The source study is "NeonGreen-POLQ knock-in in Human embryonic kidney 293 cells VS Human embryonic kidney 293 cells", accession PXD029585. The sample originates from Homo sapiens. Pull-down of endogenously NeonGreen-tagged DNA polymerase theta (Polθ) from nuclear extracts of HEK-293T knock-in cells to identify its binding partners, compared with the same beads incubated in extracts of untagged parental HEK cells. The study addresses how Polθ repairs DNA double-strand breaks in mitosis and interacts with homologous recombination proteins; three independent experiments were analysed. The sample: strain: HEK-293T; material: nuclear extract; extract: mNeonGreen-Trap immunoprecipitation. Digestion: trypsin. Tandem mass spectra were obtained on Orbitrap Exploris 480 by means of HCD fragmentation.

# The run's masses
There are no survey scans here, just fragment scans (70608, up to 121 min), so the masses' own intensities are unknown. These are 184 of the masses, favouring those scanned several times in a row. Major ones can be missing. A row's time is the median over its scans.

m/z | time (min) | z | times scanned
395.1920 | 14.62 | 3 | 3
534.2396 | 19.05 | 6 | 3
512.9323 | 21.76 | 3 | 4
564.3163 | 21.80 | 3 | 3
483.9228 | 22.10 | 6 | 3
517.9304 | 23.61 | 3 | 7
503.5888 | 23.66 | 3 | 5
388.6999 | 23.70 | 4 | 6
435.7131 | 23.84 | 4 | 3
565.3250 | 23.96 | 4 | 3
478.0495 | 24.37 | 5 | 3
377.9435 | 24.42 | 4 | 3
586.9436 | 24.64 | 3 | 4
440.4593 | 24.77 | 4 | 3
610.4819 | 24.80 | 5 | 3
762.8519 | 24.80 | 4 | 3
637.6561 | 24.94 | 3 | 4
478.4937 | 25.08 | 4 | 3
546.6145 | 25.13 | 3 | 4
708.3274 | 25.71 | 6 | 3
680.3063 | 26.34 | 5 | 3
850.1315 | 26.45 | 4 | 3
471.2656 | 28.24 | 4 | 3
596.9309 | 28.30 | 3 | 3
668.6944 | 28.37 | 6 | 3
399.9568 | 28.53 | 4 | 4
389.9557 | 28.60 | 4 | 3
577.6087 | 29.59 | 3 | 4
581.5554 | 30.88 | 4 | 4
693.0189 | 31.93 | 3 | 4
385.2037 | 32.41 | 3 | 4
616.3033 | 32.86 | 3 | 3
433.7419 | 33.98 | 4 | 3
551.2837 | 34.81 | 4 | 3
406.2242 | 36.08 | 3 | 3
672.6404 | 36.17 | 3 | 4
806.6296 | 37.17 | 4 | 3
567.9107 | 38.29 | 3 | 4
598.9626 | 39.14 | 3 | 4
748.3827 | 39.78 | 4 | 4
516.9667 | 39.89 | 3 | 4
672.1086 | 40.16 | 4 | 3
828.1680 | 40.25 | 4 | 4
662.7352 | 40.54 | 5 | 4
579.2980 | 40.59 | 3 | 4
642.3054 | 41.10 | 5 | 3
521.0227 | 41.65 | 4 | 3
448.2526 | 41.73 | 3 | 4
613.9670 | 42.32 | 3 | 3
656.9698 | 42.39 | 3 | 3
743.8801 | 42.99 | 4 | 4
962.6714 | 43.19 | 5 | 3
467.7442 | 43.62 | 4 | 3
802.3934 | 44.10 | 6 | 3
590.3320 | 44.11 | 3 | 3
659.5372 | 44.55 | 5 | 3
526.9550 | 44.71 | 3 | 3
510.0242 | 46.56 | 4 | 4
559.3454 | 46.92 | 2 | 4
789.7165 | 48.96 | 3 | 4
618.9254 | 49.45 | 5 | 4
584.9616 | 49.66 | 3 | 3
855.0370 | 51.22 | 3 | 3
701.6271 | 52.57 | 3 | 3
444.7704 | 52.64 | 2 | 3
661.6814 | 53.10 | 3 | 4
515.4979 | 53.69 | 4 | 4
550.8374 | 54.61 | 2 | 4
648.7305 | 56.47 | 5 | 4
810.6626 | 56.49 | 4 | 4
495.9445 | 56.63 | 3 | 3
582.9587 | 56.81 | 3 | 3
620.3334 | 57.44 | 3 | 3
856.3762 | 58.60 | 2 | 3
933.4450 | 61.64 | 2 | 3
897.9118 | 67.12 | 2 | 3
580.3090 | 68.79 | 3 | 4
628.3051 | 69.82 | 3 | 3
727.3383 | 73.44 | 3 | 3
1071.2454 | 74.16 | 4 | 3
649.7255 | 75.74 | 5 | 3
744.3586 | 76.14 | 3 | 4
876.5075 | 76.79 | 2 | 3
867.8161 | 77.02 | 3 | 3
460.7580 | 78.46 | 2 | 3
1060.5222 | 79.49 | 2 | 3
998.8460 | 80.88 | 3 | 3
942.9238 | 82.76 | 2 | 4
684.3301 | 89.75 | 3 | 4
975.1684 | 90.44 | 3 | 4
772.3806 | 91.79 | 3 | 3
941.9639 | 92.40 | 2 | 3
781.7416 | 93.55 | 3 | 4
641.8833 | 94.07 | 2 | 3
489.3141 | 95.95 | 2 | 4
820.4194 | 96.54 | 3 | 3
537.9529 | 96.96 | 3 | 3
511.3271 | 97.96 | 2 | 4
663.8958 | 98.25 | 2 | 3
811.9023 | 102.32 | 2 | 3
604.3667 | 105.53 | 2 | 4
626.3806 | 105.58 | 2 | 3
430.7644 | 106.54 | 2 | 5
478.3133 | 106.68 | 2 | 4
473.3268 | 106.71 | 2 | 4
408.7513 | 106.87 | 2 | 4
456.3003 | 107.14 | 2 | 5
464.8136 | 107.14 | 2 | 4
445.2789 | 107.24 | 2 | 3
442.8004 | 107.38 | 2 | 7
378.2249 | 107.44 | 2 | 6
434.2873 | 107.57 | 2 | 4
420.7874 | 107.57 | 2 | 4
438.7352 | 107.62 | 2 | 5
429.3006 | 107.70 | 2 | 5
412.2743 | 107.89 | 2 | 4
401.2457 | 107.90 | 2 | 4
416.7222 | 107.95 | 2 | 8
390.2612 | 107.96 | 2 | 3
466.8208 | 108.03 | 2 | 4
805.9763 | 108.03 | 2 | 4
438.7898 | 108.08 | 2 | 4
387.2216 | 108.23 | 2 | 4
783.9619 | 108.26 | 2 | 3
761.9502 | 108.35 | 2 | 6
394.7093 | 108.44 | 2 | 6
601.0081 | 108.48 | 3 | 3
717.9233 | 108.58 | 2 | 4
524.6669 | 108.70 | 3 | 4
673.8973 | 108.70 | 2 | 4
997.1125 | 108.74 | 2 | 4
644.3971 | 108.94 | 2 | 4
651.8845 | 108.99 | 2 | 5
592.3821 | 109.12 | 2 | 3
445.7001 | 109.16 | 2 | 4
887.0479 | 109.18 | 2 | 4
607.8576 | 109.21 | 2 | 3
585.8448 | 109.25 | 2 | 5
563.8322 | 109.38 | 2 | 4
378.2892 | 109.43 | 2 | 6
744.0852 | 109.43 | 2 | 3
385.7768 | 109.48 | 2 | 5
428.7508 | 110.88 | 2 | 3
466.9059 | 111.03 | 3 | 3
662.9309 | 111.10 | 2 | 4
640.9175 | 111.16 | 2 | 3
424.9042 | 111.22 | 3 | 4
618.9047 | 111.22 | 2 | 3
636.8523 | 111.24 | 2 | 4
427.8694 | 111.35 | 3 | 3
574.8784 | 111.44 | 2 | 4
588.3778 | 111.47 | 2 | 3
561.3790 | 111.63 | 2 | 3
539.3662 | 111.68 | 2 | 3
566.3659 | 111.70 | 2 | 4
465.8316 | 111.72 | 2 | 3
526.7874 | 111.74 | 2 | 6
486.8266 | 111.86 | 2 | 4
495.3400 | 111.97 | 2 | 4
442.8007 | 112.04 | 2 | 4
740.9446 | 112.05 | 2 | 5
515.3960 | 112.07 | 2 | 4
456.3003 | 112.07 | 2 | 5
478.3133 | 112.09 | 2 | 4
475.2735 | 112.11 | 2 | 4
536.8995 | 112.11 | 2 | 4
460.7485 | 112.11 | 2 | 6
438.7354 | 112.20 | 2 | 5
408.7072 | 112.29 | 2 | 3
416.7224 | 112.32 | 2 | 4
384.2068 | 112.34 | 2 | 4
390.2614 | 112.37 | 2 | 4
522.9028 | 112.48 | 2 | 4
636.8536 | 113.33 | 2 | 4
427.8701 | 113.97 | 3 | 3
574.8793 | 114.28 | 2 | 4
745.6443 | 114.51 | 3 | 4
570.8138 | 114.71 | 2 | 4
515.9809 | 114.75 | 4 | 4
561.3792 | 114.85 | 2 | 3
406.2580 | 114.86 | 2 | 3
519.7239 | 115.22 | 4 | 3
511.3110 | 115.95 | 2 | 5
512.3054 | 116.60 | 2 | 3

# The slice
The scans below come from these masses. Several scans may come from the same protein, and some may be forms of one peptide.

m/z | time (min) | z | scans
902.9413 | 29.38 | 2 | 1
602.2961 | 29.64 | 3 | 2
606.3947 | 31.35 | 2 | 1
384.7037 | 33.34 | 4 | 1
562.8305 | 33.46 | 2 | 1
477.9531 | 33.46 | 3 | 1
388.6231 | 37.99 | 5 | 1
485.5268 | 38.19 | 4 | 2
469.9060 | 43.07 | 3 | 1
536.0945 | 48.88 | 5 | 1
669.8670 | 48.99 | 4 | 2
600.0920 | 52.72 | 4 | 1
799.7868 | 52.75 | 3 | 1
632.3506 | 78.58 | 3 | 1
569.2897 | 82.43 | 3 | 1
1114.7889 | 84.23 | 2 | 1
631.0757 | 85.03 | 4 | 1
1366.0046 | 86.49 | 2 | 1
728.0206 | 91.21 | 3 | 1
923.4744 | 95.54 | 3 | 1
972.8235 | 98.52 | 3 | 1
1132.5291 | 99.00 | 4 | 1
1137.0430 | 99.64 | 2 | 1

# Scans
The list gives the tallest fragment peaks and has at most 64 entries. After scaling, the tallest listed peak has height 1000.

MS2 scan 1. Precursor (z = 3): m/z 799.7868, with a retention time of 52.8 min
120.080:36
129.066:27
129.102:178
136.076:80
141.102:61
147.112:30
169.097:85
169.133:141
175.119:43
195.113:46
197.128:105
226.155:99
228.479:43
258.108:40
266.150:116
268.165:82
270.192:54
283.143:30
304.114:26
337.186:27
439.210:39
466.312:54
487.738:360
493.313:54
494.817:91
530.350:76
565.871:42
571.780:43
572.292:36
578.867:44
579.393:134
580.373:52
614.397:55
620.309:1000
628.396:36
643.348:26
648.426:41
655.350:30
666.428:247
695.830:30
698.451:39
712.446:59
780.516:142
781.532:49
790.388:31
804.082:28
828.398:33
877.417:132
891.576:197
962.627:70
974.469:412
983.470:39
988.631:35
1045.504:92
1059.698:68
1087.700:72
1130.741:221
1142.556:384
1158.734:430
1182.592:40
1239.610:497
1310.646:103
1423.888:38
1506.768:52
Interpreted peaks: y1 +R 175.119; y8 877.417; y8++ 439.210; y9 +P 974.469; y9++ 487.738; y10 +A 1045.504; y11 +P 1142.556; y11++ 571.780; y12 +P 1239.610; y12++ 620.309; y13 +A 1310.646; y15 +PV 1506.768; b2 +RI 270.192; b4 +PV 466.312; b5 +L 579.393; b6 +S 666.428; b8 +PK 891.576; b9 +P 988.631; b9++ 494.817; b10 +V 1087.700; b11 +A 1158.734; b12++ +P 628.396; b14 +PA 1423.888; b14++ 712.446; a10 1059.698; a11 1130.741; internal-AP-CO 141.102; internal-AP 169.097; internal-PV-CO 169.133; internal-PP 195.113; internal-PV 197.128; internal-PK 226.155; internal-APP 266.150; internal-PVA 268.165; internal-APPA 337.186; internal-PKPVA 493.313
Ranked matches:
  RIPVLSPKPVAPPAPPSSSQLCR (99%)

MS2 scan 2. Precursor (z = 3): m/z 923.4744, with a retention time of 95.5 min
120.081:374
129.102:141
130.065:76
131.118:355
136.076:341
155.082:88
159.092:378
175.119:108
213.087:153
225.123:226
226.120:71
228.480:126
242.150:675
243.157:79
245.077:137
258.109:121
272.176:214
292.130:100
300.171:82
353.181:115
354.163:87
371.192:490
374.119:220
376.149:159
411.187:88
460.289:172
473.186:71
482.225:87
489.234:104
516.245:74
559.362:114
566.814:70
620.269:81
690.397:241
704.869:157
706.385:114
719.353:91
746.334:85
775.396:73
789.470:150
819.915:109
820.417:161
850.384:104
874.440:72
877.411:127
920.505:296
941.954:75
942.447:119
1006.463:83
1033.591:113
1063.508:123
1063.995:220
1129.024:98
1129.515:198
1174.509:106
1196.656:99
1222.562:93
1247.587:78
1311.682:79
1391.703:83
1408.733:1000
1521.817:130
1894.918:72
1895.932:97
Interpreted peaks: y4 460.289; y5 +V 559.362; y6 +M 690.397; y7 +V 789.470; y8 +M 920.505; y9 +I 1033.591; y10 +Y 1196.656; y11 +D 1311.682; y12 +P 1408.733; y12++ 704.869; y13 +L 1521.817; y16 +DEE 1894.918; b2 +LQ 242.150; b3 +E 371.192; b7 775.396; b11 1247.587; y1-H2O 129.102; y12-NH3 1391.703; b2-NH3 225.123; b3-H2O 353.181; b3-NH3 354.163; internal-PD 213.087; internal-DE 245.077; internal-QE 258.109; internal-GAY 292.130; internal-DEE 374.119; internal-PDY 376.149; internal-VDEE 473.186; internal-LPDY 489.234; Y immonium 136.076; y16 isotope 1895.932
Ranked matches:
  LQELGAYVDEELPDYIMVMVANKK (90%)

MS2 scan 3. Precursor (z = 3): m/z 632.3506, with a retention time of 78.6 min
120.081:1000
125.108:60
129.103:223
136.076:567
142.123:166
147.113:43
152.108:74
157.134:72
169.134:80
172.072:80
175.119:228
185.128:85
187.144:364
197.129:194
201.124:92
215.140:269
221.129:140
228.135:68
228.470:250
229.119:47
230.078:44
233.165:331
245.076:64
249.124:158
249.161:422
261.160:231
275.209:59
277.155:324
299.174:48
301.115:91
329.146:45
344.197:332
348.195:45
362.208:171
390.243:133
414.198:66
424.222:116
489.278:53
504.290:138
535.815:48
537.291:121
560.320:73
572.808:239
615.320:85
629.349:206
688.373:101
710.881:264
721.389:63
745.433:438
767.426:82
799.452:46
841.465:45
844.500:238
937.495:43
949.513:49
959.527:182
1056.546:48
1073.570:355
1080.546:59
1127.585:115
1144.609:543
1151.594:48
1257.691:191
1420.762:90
Interpreted peaks: y1 +R 175.119; y3 +SK 390.243; y4 +N 504.290; y6 +IQ 745.433; y7 +V 844.500; y8 +D 959.527; y9 +N 1073.570; y9++ 537.291; y10 +A 1144.609; y10++ 572.808; y11 +L 1257.691; y11++ 629.349; y12 +Y 1420.762; y12++ 710.881; y13++ +L 767.426; b2 +LT 215.140; b3 +F 362.208; y5-NH3 615.320; y9-NH3 1056.546; y10-NH3 1127.585; b2-H2O 197.129; b3-H2O 344.197; a2 187.144; internal-LA-CO 157.134; internal-LA 185.128; internal-TF-CO 221.129; internal-ND 230.078; internal-FL-CO 233.165; internal-TF 249.124; internal-LY-CO 249.161; internal-FL 261.160; internal-LY 277.155; internal-LAN 299.174; internal-AND 301.115; internal-NDV 329.146; internal-YLA 348.195; internal-LAND 414.198; internal-FLY 424.222; F immonium 120.081; Y immonium 136.076
Ranked matches:
  LTFLYLANDVIQNSKR (99%)

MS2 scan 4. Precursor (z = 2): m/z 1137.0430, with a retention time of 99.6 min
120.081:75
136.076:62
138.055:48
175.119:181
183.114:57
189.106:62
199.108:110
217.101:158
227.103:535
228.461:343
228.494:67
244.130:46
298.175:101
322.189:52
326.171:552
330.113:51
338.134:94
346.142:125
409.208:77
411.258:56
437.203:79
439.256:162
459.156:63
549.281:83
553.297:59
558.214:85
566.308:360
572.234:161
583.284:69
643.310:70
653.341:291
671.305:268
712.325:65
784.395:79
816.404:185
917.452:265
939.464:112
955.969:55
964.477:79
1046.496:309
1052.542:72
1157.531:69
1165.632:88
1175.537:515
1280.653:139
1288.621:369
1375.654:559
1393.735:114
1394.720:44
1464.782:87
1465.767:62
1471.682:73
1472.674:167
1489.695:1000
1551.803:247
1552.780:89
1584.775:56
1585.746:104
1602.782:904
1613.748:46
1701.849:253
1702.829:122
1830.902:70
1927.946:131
Interpreted peaks: y1 +R 175.119; y2 +F 322.189; y4 +PF 566.308; y5 +S 653.341; y6 +Y 816.404; y7 +T 917.452; y8 +E 1046.496; y9 +E 1175.537; y10 +L 1288.621; y11 +S 1375.654; y12 +N 1489.695; y13 +L 1602.782; y14 +V 1701.849; y15 +E 1830.902; y16 +P 1927.946; y16++ 964.477; b2 +LC 217.101; b3 +E 346.142; b5 +PE 572.234; b6 +V 671.305; b7 +L 784.395; y4-NH3 549.281; y9-H2O 1157.531; y12-H2O 1471.682; y12-NH3 1472.674; y13-H2O 1584.775; y13-NH3 1585.746; y16-NH3++ 955.969; a2 189.106; a6 643.310; internal-EP-CO 199.108; internal-EP 227.103; internal-PEV 326.171; internal-CEP 330.113; internal-PEVL 439.256; internal-CEPE 459.156; internal-PEVLN 553.297; F immonium 120.081; Y immonium 136.076
Ranked matches:
  LCEPEVLNSLEETYSPFFR (99%)

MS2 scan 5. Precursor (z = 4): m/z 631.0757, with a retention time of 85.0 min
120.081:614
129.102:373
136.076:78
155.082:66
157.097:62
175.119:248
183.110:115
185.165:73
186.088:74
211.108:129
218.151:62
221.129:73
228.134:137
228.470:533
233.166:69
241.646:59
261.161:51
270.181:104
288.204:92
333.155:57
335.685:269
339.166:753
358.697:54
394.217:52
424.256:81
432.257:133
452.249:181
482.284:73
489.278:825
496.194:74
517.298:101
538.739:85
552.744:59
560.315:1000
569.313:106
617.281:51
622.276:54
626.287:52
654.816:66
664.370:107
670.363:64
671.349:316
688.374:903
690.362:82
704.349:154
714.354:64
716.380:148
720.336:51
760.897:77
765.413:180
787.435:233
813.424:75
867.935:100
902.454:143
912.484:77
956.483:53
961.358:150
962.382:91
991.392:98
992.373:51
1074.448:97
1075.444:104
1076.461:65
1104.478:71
Interpreted peaks: y1 +R 175.119; y4 +HVA 482.284; y4++ 241.646; y5 +S 569.313; y6 +F 716.380; y6++ 358.697; y7 +A 787.435; y7++ 394.217; y8 +D 902.454; b11++ 654.816; b12++ +V 704.349; b13++ +L 760.897; b15++ +VD 867.935; F immonium 120.081
Ranked matches:
  KGPEFTREFESVLVDAFSHVAR (90%)

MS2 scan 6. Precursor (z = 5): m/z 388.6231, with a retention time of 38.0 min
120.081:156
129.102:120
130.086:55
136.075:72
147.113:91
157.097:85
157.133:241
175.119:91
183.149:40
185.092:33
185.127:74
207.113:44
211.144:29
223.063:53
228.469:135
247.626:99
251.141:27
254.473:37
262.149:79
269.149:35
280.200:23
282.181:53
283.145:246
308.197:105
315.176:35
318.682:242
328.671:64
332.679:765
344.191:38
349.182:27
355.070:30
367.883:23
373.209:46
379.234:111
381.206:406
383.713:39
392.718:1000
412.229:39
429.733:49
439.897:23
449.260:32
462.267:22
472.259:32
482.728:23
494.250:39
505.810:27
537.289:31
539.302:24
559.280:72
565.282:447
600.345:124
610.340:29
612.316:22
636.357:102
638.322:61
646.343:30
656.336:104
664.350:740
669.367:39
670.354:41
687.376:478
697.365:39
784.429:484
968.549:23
Interpreted peaks: y1 +K 147.113; y3 +PE 373.209; y5 +AR 600.345; y6 +S 687.376; y6++ 344.191; y7 +P 784.429; y7++ 392.718; y7+++ 262.149; y8++ +I 449.260; y9 +A 968.549; b4 494.250; b4++ 247.626; b5 +A 565.282; b5++ 283.145; b6 +V 664.350; b6++ 332.679; b7++ +P 381.206; b7+++ 254.473; b8++ +P 429.733; y1-H2O 129.102; y1-NH3 130.086; y6-H2O 669.367; y6-NH3 670.354; y7-H2O++ 383.713; b6-H2O 646.343; a5 537.289; a6 636.357; internal-PS-CO 157.097; internal-LA-CO 157.133; internal-PL-CO 183.149; internal-PS 185.092; internal-LA 185.127; internal-PL 211.144; internal-PLA 282.181; internal-PPL 308.197; internal-SAR 315.176; internal-PPLA 379.234; internal-PSAR 412.229; internal-PSARPE 638.322
Ranked matches:
  RHEAAVPPLAIPSARPEK (99%)

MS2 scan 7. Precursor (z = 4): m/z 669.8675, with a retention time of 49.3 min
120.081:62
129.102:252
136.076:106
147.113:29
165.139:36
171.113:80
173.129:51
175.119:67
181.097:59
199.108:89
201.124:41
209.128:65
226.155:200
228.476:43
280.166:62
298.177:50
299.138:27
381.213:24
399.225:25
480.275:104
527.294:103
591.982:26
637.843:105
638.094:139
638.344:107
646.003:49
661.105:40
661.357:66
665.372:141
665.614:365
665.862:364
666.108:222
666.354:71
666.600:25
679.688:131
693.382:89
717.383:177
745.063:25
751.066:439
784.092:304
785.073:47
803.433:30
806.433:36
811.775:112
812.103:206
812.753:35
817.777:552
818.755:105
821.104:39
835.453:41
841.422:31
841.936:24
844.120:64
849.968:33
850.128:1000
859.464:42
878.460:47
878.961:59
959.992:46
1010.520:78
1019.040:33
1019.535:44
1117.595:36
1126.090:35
Interpreted peaks: y1 +R 175.119; y5 527.294; y8++ +IYR 480.275; y12++ 693.382; y17+++ 646.003; y18++ +T 1019.040; y18+++ 679.688; y20++ +TL 1126.090; y20+++ 751.066; y21+++ +V 784.092; y22+++ +T 817.777; y23+++ +P 850.128; b2 +KP 226.155; b16++ 859.464; b19+++ +IYR 717.383; y14-NH3++ 806.433; y16-NH3++ 878.460; y17-NH3++ 959.992; y18-NH3++ 1010.520; b2-NH3 209.128; b11-H2O 1117.595; b12-NH3++ 637.843; precursor-H2O++++ 665.372; precursor-NH3++++ 665.614; internal-PT-CO 171.113; internal-TV-CO 173.129; internal-PT-H2O 181.097; internal-PT 199.108; internal-TV 201.124; internal-PTV-H2O 280.166; internal-PTV 298.177; internal-PTVT 399.225; Y immonium 136.076; b12-NH3++ isotope 638.344; precursor-NH3++++ isotope 665.862; precursor-NH3++++ 2nd isotope 666.108; precursor-NH3++++ 3rd isotope 666.354; y16-NH3++ isotope 878.961; y18++ isotope 1019.535
Ranked matches:
  KPTVTLTYGSSRPSIEIYRPPASR (90%)

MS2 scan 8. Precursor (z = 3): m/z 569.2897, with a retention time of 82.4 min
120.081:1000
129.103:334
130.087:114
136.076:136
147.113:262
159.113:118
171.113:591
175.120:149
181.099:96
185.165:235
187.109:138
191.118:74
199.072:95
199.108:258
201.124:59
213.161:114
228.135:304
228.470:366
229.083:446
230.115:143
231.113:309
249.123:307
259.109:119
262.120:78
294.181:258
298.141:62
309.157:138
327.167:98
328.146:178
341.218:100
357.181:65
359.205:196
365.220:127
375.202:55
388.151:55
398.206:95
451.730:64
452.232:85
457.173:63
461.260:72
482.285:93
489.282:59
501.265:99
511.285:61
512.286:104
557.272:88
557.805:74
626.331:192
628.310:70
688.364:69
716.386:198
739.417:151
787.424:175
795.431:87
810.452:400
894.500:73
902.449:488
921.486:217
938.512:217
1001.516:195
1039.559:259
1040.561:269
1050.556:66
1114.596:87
Relative to scan 5, this peptide measures about 815.43 Da lighter. Recurring here: that scan's y1, y4, y6, y7 and y8.
Interpreted peaks: y1 +R 175.120; y4 +HVA 482.285; y6 +FS 716.386; y7 +A 787.424; y8 +D 902.449; y8++ 451.730; y9 +V 1001.516; y9++ 501.265; y10 +L 1114.596; y10++ 557.805; b2-H2O 259.109; b3-H2O 388.151; a2 249.123; F immonium 120.081
Ranked matches:
  EFESVLVDAFSHVAR (99%)

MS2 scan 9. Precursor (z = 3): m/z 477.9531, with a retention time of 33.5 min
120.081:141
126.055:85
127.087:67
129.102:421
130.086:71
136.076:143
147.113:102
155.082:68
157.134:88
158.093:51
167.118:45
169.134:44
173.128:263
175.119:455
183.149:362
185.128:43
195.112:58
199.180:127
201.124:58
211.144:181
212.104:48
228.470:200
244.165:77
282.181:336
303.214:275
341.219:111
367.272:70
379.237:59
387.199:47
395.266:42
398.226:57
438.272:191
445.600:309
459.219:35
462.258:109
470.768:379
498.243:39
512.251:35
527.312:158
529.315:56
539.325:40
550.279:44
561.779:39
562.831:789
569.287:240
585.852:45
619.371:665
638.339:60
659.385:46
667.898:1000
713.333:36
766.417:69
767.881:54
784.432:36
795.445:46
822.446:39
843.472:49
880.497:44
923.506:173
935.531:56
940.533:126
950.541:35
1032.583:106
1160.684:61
Interpreted peaks: y1 +R 175.119; y2 +K 303.214; y4 +PE 529.315; y7 +SAR 843.472; y8 +P 940.533; y8++ 470.768; y9++ +I 527.312; y10++ +A 562.831; y11++ +L 619.371; y12++ +P 667.898; y12+++ 445.600; b2 +PP 195.112; b4 +LA 379.237; y1-NH3 158.093; y8-NH3 923.506; y8-NH3++ 462.258; y12-NH3++ 659.385; a2 167.118; internal-LA-CO 157.134; internal-PL-CO 183.149; internal-LA 185.128; internal-PL 211.144; internal-PLA 282.181; internal-PLAI 395.266
Ranked matches:
  PPLAIPSARPEKR (99%)

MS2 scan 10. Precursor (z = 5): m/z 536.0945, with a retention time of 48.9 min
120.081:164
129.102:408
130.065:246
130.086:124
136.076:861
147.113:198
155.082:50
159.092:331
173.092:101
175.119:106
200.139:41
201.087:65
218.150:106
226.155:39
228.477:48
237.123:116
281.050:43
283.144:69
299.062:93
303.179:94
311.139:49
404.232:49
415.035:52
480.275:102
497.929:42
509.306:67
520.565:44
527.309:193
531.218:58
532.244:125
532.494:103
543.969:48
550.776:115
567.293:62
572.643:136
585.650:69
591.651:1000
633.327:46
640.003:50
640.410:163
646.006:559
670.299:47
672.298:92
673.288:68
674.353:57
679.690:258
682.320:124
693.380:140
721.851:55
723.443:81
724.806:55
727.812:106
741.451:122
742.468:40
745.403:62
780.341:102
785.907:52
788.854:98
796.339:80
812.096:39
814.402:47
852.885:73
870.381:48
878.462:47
The same neutral mass as scan 7, at another charge and at about the same time. Recurring here: that scan's b2, y1, y8++, y12++, y17+++ and y18+++.
Interpreted peaks: y1 +R 175.119; y8++ 480.275; y12++ 693.380; y15+++ +SSR 572.643; y16+++ +G 591.651; y17+++ +Y 646.006; y18+++ +T 679.690; b2 +KP 226.155; b7 741.451; y16-NH3++ 878.462; b5-H2O 509.306; b7-H2O 723.443; precursor-H2O^5 532.494; Y immonium 136.076
Ranked matches:
  KPTVTLTYGSSRPSIEIYRPPASR (90%)

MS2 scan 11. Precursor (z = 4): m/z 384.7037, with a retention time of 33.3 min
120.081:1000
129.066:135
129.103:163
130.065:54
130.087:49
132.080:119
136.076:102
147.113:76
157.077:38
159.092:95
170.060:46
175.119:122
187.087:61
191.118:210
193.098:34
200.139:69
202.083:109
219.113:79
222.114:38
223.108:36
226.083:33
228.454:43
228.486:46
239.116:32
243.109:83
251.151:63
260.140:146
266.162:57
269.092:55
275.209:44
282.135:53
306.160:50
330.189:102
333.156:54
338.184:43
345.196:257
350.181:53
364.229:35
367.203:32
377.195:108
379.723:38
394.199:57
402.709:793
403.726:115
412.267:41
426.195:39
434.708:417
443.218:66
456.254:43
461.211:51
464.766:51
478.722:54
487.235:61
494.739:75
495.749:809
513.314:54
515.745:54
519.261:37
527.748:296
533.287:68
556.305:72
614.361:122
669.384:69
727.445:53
Interpreted peaks: y1 +K 147.113; y2 +K 275.209; y3 +H 412.267; y4 +T 513.314; y5 +T 614.361; y6 +L 727.445; y6++ 364.229; y8++ +SN 464.766; b2 +AF 219.113; b3 +N 333.156; b4 +Q 461.211; y1-H2O 129.103; y1-NH3 130.087; y8-NH3++ 456.254; a2 191.118; F immonium 120.081
Ranked matches:
  AFNQFSNLTTHKK (99%)

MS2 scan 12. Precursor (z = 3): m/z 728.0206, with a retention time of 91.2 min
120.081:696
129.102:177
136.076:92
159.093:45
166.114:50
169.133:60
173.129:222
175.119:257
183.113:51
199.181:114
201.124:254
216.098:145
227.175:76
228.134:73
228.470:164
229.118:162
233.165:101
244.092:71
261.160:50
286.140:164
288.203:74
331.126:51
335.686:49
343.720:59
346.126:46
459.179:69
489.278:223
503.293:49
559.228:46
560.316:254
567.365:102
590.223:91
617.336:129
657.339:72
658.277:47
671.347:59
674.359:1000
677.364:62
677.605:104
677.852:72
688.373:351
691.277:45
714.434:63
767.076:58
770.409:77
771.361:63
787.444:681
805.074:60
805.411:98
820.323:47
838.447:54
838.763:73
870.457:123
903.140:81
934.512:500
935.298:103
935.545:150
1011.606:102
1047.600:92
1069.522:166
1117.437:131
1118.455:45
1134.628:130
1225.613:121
Interpreted peaks: y1 +R 175.119; y2 +I 288.203; y4 +NT 503.293; y5 +N 617.336; y6 +G 674.359; y7 +L 787.444; y8 +F 934.512; y9 +L 1047.600; y10 +S 1134.628; b2 +SQ 216.098; b3 +D 331.126; b4 +Q 459.179; b5 +M 590.223; b6 +T 691.277; b7 +E 820.323; y6-NH3 657.339; y7-NH3 770.409; b10-H2O 1117.437; internal-LS-CO 173.129; internal-LS-H2O 183.113; internal-LS 201.124; internal-DL 229.118; internal-LF-CO 233.165; internal-QD 244.092; internal-LF 261.160; internal-TED 346.126; F immonium 120.081
Ranked matches:
  SQDQMTEDLSLFLGNNTIR (99%)

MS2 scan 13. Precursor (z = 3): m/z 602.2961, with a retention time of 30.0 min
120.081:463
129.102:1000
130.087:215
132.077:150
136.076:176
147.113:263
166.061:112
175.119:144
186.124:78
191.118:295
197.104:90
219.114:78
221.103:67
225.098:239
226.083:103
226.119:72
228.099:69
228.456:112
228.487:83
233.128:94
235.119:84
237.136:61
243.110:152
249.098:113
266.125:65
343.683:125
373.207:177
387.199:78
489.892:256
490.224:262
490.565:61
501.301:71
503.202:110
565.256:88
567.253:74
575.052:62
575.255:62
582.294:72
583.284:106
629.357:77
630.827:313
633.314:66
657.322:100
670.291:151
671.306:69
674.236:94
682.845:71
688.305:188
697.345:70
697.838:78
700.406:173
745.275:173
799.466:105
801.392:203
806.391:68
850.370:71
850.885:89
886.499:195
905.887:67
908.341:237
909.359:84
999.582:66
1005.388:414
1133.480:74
Interpreted peaks: y1 +K 147.113; y3 +PE 373.207; y4 +K 501.301; y5 +Q 629.357; y7 +VA 799.466; y8 +S 886.499; y9 +L 999.582; b2 +NQ 243.110; y1-H2O 129.102; y1-NH3 130.087; b2-H2O 225.098; b2-NH3 226.083
Ranked matches:
  NQAEM[Oxidation]SELSVAQKPEK (99%)

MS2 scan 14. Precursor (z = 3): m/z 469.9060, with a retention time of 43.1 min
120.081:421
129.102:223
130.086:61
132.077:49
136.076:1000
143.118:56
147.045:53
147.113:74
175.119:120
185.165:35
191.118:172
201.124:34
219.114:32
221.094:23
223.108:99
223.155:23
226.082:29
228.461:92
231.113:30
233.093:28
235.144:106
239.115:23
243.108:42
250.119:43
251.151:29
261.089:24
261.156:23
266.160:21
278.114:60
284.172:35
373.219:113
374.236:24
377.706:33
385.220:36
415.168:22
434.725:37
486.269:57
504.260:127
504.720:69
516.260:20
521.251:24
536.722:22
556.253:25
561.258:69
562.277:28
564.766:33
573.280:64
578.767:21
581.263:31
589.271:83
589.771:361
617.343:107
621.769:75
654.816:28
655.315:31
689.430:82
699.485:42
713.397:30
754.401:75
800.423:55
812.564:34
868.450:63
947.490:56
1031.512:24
Against scan 11, the neutral mass is about 128.09 Da lighter. Shared peaks include that scan's b2 and y1. Shifted by that mass: scan 11's y3 to 284.172 (y2 here), y4 to 385.220 (y3 here), y5 to 486.269 (y4 here).
Interpreted peaks: y1 +K 147.113; y2 +H 284.172; y3 +T 385.220; y4 +T 486.269; y6 +NL 713.397; y7 +S 800.423; y8 +F 947.490; b2 +AF 219.114; y1-H2O 129.102; y1-NH3 130.086; y2-H2O 266.160; a2 191.118; F immonium 120.081
Ranked matches:
  AFNQFSNLTTHK (99%)

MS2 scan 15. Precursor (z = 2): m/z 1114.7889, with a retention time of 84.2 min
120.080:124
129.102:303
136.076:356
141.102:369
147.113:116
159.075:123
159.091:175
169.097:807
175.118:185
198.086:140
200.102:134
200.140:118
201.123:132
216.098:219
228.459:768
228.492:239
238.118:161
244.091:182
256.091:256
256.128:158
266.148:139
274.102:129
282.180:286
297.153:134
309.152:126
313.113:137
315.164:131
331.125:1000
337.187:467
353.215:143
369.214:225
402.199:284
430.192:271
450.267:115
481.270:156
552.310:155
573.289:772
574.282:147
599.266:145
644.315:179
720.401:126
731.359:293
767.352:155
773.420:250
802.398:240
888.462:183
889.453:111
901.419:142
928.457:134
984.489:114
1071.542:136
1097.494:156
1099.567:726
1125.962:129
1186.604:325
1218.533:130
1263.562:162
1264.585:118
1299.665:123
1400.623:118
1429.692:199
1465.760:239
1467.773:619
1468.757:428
Interpreted peaks: none
Ranked matches: unassigned

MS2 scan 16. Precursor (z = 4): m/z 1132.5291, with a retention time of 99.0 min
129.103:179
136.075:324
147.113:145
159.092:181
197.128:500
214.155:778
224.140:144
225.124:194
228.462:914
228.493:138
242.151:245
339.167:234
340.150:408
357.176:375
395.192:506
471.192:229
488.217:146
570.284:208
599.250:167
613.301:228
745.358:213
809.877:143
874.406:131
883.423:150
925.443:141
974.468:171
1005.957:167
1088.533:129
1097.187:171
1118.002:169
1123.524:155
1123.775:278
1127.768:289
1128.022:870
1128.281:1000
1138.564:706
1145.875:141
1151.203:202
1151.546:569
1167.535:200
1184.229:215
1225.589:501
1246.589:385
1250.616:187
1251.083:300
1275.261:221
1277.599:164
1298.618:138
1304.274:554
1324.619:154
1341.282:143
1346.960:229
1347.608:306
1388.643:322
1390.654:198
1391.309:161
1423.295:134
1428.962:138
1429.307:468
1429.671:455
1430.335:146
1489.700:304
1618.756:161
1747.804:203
Interpreted peaks: y1 +K 147.113; y9 1138.564; y10 +S 1225.589; y10++ 613.301; y11 +Y 1388.643; y12 +T 1489.700; y12++ 745.358; y13 +E 1618.756; y13++ 809.877; y14 +E 1747.804; y14++ 874.406; y16++ +SL 974.468; y21++ 1250.616; y29+++ 1151.203; y30+++ +V 1184.229; y32+++ +SW 1275.261; y33+++ +S 1304.274; y34+++ +Q 1346.960; y35+++ +M 1390.654; y36+++ +D 1428.962; b2 +QL 242.151; b3 +D 357.176; b4 +M 488.217; y1-H2O 129.103; b2-H2O 224.140; b2-NH3 225.124; b3-H2O 339.167; b3-NH3 340.150; b4-NH3 471.192; b5-NH3 599.250; b19-H2O++ 1118.002; b20-H2O++ 1167.535; b23-H2O++ 1324.619; a2 214.155; precursor-H2O++++ 1127.768; precursor-NH3++++ 1128.022; Y immonium 136.075; W immonium 159.092; precursor-NH3++++ isotope 1128.281; y29+++ isotope 1151.546; y36+++ isotope 1429.307
Ranked matches:
  QLDMQSSWVYETGRLCEPEVLNSLEETYSPFFRNNSEK as its M+1 isotope (85%)
  QLDMQSSWVYETGRLCEPEVLN[Deamidated]SLEETYSPFFRNNSEK (5%)
The extra dalton could be deamidation or an isotope peak.

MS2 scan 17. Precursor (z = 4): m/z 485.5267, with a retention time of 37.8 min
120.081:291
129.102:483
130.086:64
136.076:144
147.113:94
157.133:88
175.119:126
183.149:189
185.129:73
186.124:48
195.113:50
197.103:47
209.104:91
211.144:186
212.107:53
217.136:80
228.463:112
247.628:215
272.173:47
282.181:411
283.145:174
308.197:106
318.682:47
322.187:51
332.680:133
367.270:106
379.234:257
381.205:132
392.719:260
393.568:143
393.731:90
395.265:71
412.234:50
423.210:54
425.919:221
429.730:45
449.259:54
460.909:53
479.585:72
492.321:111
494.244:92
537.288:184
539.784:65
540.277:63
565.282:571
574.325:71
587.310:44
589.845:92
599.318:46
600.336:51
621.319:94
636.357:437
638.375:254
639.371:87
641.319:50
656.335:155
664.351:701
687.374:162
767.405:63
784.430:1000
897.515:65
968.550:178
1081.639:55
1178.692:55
Same neutral mass as scan 6, in a different charge state and at about the same time. The peaks in common include scan 6's b7++, b8++, y1, y6, y7, y7++, y8++ and y9.
Interpreted peaks: y1 +K 147.113; y6 687.374; y7 +P 784.430; y7++ 392.719; y8 +I 897.515; y8++ 449.259; y9 +A 968.550; y10 +L 1081.639; y11 +P 1178.692; y11++ 589.845; y11+++ 393.568; y12++ +P 638.375; y12+++ 425.919; y16++++ 412.234; b3 +RHE 423.210; b3++ 212.107; b4 +A 494.244; b4++ 247.628; b5 +A 565.282; b5++ 283.145; b6 +V 664.351; b6++ 332.680; b7++ +P 381.205; b8++ +P 429.730; y1-H2O 129.102; y1-NH3 130.086; y7-NH3 767.405; a5 537.288; a6 636.357; internal-LA-CO 157.133; internal-PL-CO 183.149; internal-LA 185.129; internal-PP 195.113; internal-PL 211.144; internal-PLA 282.181; internal-PPL 308.197; internal-PPLA 379.234; internal-PLAI 395.265; internal-PPLAI 492.321
Ranked matches:
  RHEAAVPPLAIPSARPEK (99%)

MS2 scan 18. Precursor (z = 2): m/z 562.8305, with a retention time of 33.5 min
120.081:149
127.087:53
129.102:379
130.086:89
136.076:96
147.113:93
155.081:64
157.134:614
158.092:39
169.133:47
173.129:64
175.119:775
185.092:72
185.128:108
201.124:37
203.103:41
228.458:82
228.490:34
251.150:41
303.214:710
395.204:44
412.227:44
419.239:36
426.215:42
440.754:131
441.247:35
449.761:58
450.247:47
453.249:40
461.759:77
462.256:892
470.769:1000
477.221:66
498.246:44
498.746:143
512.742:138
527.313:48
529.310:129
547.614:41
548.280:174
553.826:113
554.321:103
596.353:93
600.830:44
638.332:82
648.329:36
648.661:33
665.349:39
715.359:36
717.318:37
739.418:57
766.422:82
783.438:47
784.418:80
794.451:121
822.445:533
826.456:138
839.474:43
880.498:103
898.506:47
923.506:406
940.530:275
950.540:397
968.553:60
Against scan 9, this peptide measures about 307.19 Da lighter. Recurring here: that scan's y1, y2, y4, y8, y8++ and y9++.
Interpreted peaks: y1 +R 175.119; y2 +K 303.214; y4 +PE 529.310; y8 940.530; y8++ 470.769; y9++ +I 527.313; b2 +AI 185.128; b6 596.353; b8 +PE 822.445; b9 +K 950.540; y1-NH3 158.092; y6-NH3 739.418; y7-NH3 826.456; y8-NH3 923.506; y8-H2O++ 461.759; y8-NH3++ 462.256; a2 157.134; a8 794.451; precursor-H2O++ 553.826; precursor-NH3++ 554.321; internal-PS 185.092; internal-PSAR 412.227
Ranked matches:
  AIPSARPEKR (98%)

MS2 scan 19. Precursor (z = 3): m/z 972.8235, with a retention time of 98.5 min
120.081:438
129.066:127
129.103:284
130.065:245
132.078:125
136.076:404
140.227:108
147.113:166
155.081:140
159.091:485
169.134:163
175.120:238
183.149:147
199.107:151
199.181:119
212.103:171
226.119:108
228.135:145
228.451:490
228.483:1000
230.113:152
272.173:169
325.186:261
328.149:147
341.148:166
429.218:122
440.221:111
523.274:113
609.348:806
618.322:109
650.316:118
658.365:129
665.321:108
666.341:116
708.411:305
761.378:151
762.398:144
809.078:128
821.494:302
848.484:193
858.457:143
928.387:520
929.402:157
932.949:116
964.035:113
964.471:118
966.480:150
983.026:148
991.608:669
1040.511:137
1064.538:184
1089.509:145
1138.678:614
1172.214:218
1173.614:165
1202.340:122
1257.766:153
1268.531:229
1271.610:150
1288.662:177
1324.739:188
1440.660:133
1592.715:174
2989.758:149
Interpreted peaks: y1 +R 175.120; y5 609.348; y6 +V 708.411; y7 +L 821.494; y9 +GI 991.608; y10 +F 1138.678; y11 +W 1324.739; b2 +TP 199.107; b3 +E 328.149; b9 928.387; b12 +PQD 1268.531; b15 +PLN 1592.715; b23++ 1271.610; y21-NH3++ 1173.614; internal-PLN 325.186; internal-PQD 341.148; internal-PQDPLN 665.321; F immonium 120.081; W immonium 159.091
Ranked matches:
  TPEPESSEAPQDPLNWFGILVPHSLR (90%)

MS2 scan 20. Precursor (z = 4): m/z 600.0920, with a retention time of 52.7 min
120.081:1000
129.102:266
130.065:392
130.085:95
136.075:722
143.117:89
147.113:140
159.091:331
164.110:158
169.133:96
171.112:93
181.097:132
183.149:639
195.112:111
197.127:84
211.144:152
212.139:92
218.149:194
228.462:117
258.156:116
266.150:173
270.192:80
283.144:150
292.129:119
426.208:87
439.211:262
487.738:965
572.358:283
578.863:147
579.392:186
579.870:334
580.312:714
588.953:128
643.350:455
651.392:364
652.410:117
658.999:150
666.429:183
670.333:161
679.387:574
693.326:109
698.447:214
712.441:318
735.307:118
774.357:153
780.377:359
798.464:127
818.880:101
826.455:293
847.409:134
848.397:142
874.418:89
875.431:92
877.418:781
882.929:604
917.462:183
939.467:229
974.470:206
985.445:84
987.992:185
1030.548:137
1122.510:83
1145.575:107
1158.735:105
Same neutral mass as scan 1, at another charge and at about the same time. Shared peaks include scan 1's b5, b6, b11, b14++, y8, y8++, y9 and y9++.
Interpreted peaks: y8 877.418; y8++ 439.211; y9 +P 974.470; y9++ 487.738; b2 +RI 270.192; b5 +PVL 579.392; b6 +S 666.429; b11 1158.735; b11++ 579.870; b14++ +PPA 712.441; internal-APP 266.150
Ranked matches:
  RIPVLSPKPVAPPAPPSSSQLCR (90%)

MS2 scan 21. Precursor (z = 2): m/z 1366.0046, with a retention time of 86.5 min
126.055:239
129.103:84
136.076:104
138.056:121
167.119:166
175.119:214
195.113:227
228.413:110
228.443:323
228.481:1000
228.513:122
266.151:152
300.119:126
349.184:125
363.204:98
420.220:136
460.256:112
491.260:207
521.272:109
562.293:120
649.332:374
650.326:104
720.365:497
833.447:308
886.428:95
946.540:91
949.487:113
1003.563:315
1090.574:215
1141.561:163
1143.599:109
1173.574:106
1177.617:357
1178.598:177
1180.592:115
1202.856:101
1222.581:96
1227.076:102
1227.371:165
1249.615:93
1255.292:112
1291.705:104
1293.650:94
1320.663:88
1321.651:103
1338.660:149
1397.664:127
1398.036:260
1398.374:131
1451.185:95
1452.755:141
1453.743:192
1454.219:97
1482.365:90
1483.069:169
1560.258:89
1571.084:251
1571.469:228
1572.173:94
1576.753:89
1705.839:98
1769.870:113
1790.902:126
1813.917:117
Interpreted peaks: none
Ranked matches: none found

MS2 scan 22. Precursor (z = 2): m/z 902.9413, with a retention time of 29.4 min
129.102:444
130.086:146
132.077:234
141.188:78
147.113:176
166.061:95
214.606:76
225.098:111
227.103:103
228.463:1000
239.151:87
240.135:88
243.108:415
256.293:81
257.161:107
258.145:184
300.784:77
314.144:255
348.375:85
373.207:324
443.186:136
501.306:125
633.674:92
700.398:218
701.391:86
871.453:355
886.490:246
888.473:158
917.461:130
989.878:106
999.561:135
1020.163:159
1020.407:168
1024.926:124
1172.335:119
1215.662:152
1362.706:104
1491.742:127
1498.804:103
Same neutral mass as scan 13, at another charge. Shared peaks include that scan's b2, y1, y3, y4 and y8.
Interpreted peaks: y1 +K 147.113; y3 +PE 373.207; y4 +K 501.306; y6 +AQ 700.398; y8 +SV 886.490; y11 +SEL 1215.662; y12 +M[Oxidation] 1362.706; y13 +E 1491.742; b2 +NQ 243.108; b3 +A 314.144; b4 +E 443.186; y1-H2O 129.102; y1-NH3 130.086; y2-H2O 258.145; b2-H2O 225.098
Ranked matches:
  NQAEM[Oxidation]SELSVAQKPEK (99%)

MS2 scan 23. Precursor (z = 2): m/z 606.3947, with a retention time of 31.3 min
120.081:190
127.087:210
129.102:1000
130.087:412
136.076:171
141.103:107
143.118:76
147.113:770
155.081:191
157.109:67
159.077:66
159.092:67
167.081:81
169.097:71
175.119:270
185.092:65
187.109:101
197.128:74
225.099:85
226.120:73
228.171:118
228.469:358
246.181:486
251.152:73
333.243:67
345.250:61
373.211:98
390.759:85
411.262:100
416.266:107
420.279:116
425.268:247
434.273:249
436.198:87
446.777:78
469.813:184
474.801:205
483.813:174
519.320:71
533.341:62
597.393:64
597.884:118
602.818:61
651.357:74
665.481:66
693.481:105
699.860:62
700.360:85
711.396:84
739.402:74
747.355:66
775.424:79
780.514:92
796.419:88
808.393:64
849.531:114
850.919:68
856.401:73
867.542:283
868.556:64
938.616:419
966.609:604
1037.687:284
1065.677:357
Interpreted peaks: y1 +K 147.113; y2 +V 246.181; y3 +V 345.250; b6 693.481; b7 +S 780.514; b7++ 390.759; b8 +S 867.542; b8++ 434.273; b9 +V 966.609; b9++ 483.813; b10 +V 1065.677; b10++ 533.341; y1-H2O 129.102; y1-NH3 130.087; y2-H2O 228.171; y5-H2O++ 251.152; b8-H2O 849.531; b8-H2O++ 425.268; b9-H2O++ 474.801; a6 665.481; a9 938.616; a10 1037.687; precursor-H2O++ 597.393; precursor-NH3++ 597.884; internal-VS-H2O 169.097; internal-VS 187.109; internal-PV 197.128; internal-VVSS 373.211
Ranked matches:
  RKLPVVSSVVK (98%)

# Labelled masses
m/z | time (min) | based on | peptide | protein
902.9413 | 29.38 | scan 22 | NQAEM[Oxidation]SELSVAQKPEK | a variant or close relative of ZC3H14
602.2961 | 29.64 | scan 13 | NQAEM[Oxidation]SELSVAQKPEK | a variant or close relative of ZC3H14
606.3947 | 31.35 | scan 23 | RKLPVVSSVVK | ZC3H14
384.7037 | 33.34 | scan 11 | AFNQFSNLTTHKK | ZNF675
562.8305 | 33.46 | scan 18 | AIPSARPEKR | ZC3H14
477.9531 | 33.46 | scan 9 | PPLAIPSARPEKR | ZC3H14
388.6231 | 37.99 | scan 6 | RHEAAVPPLAIPSARPEK | ZC3H14
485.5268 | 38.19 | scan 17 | RHEAAVPPLAIPSARPEK | ZC3H14
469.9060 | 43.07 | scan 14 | AFNQFSNLTTHK | ZNF675 (or a close relative)
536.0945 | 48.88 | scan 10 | KPTVTLTYGSSRPSIEIYRPPASR | ZC3H14
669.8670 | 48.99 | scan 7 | KPTVTLTYGSSRPSIEIYRPPASR | ZC3H14
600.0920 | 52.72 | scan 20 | RIPVLSPKPVAPPAPPSSSQLCR | a variant or close relative of ZC3H14
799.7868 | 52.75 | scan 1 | RIPVLSPKPVAPPAPPSSSQLCR | a variant or close relative of ZC3H14
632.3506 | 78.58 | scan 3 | LTFLYLANDVIQNSKR | RPRD1B (or a close relative)
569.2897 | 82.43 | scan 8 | EFESVLVDAFSHVAR | RPRD1B
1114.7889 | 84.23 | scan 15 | no label | -
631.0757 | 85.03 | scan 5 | KGPEFTREFESVLVDAFSHVAR | RPRD1B
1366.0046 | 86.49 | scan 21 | no label | -
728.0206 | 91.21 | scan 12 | SQDQMTEDLSLFLGNNTIR | ZC3H14
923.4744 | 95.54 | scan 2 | LQELGAYVDEELPDYIMVMVANKK | ZC3H14
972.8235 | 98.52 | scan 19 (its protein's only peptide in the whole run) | TPEPESSEAPQDPLNWFGILVPHSLR | VMA22 (rests on one peptide)
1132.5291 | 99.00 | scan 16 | QLDMQSSWVYETGRLCEPEVLNSLEETYSPFFRNNSEK as its M+1 isotope | ZC3H14
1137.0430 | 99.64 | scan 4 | LCEPEVLNSLEETYSPFFR | ZC3H14

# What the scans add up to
- Scans 1, 2, 4, 6, 7, 9, 10, 12, 13, 16, 17, 18, 20, 22 and 23: 11 peptides of Zinc finger CCCH domain-containing protein 14 (ZC3H14, Q6PJT7) or of its close relatives.
- Scans 3, 5 and 8: 3 peptides of Regulation of nuclear pre-mRNA domain-containing protein 1B (RPRD1B, Q9NQG5). These scans cover residues 57-94 of its 326 residues. 1 of the peptides could also come from a close relative.
- Scans 11 and 14: 2 peptides of Zinc finger protein 675 (ZNF675, Q8TD23). These scans cover residues 292-304 of its 568 residues. 1 of the peptides could also come from a close relative.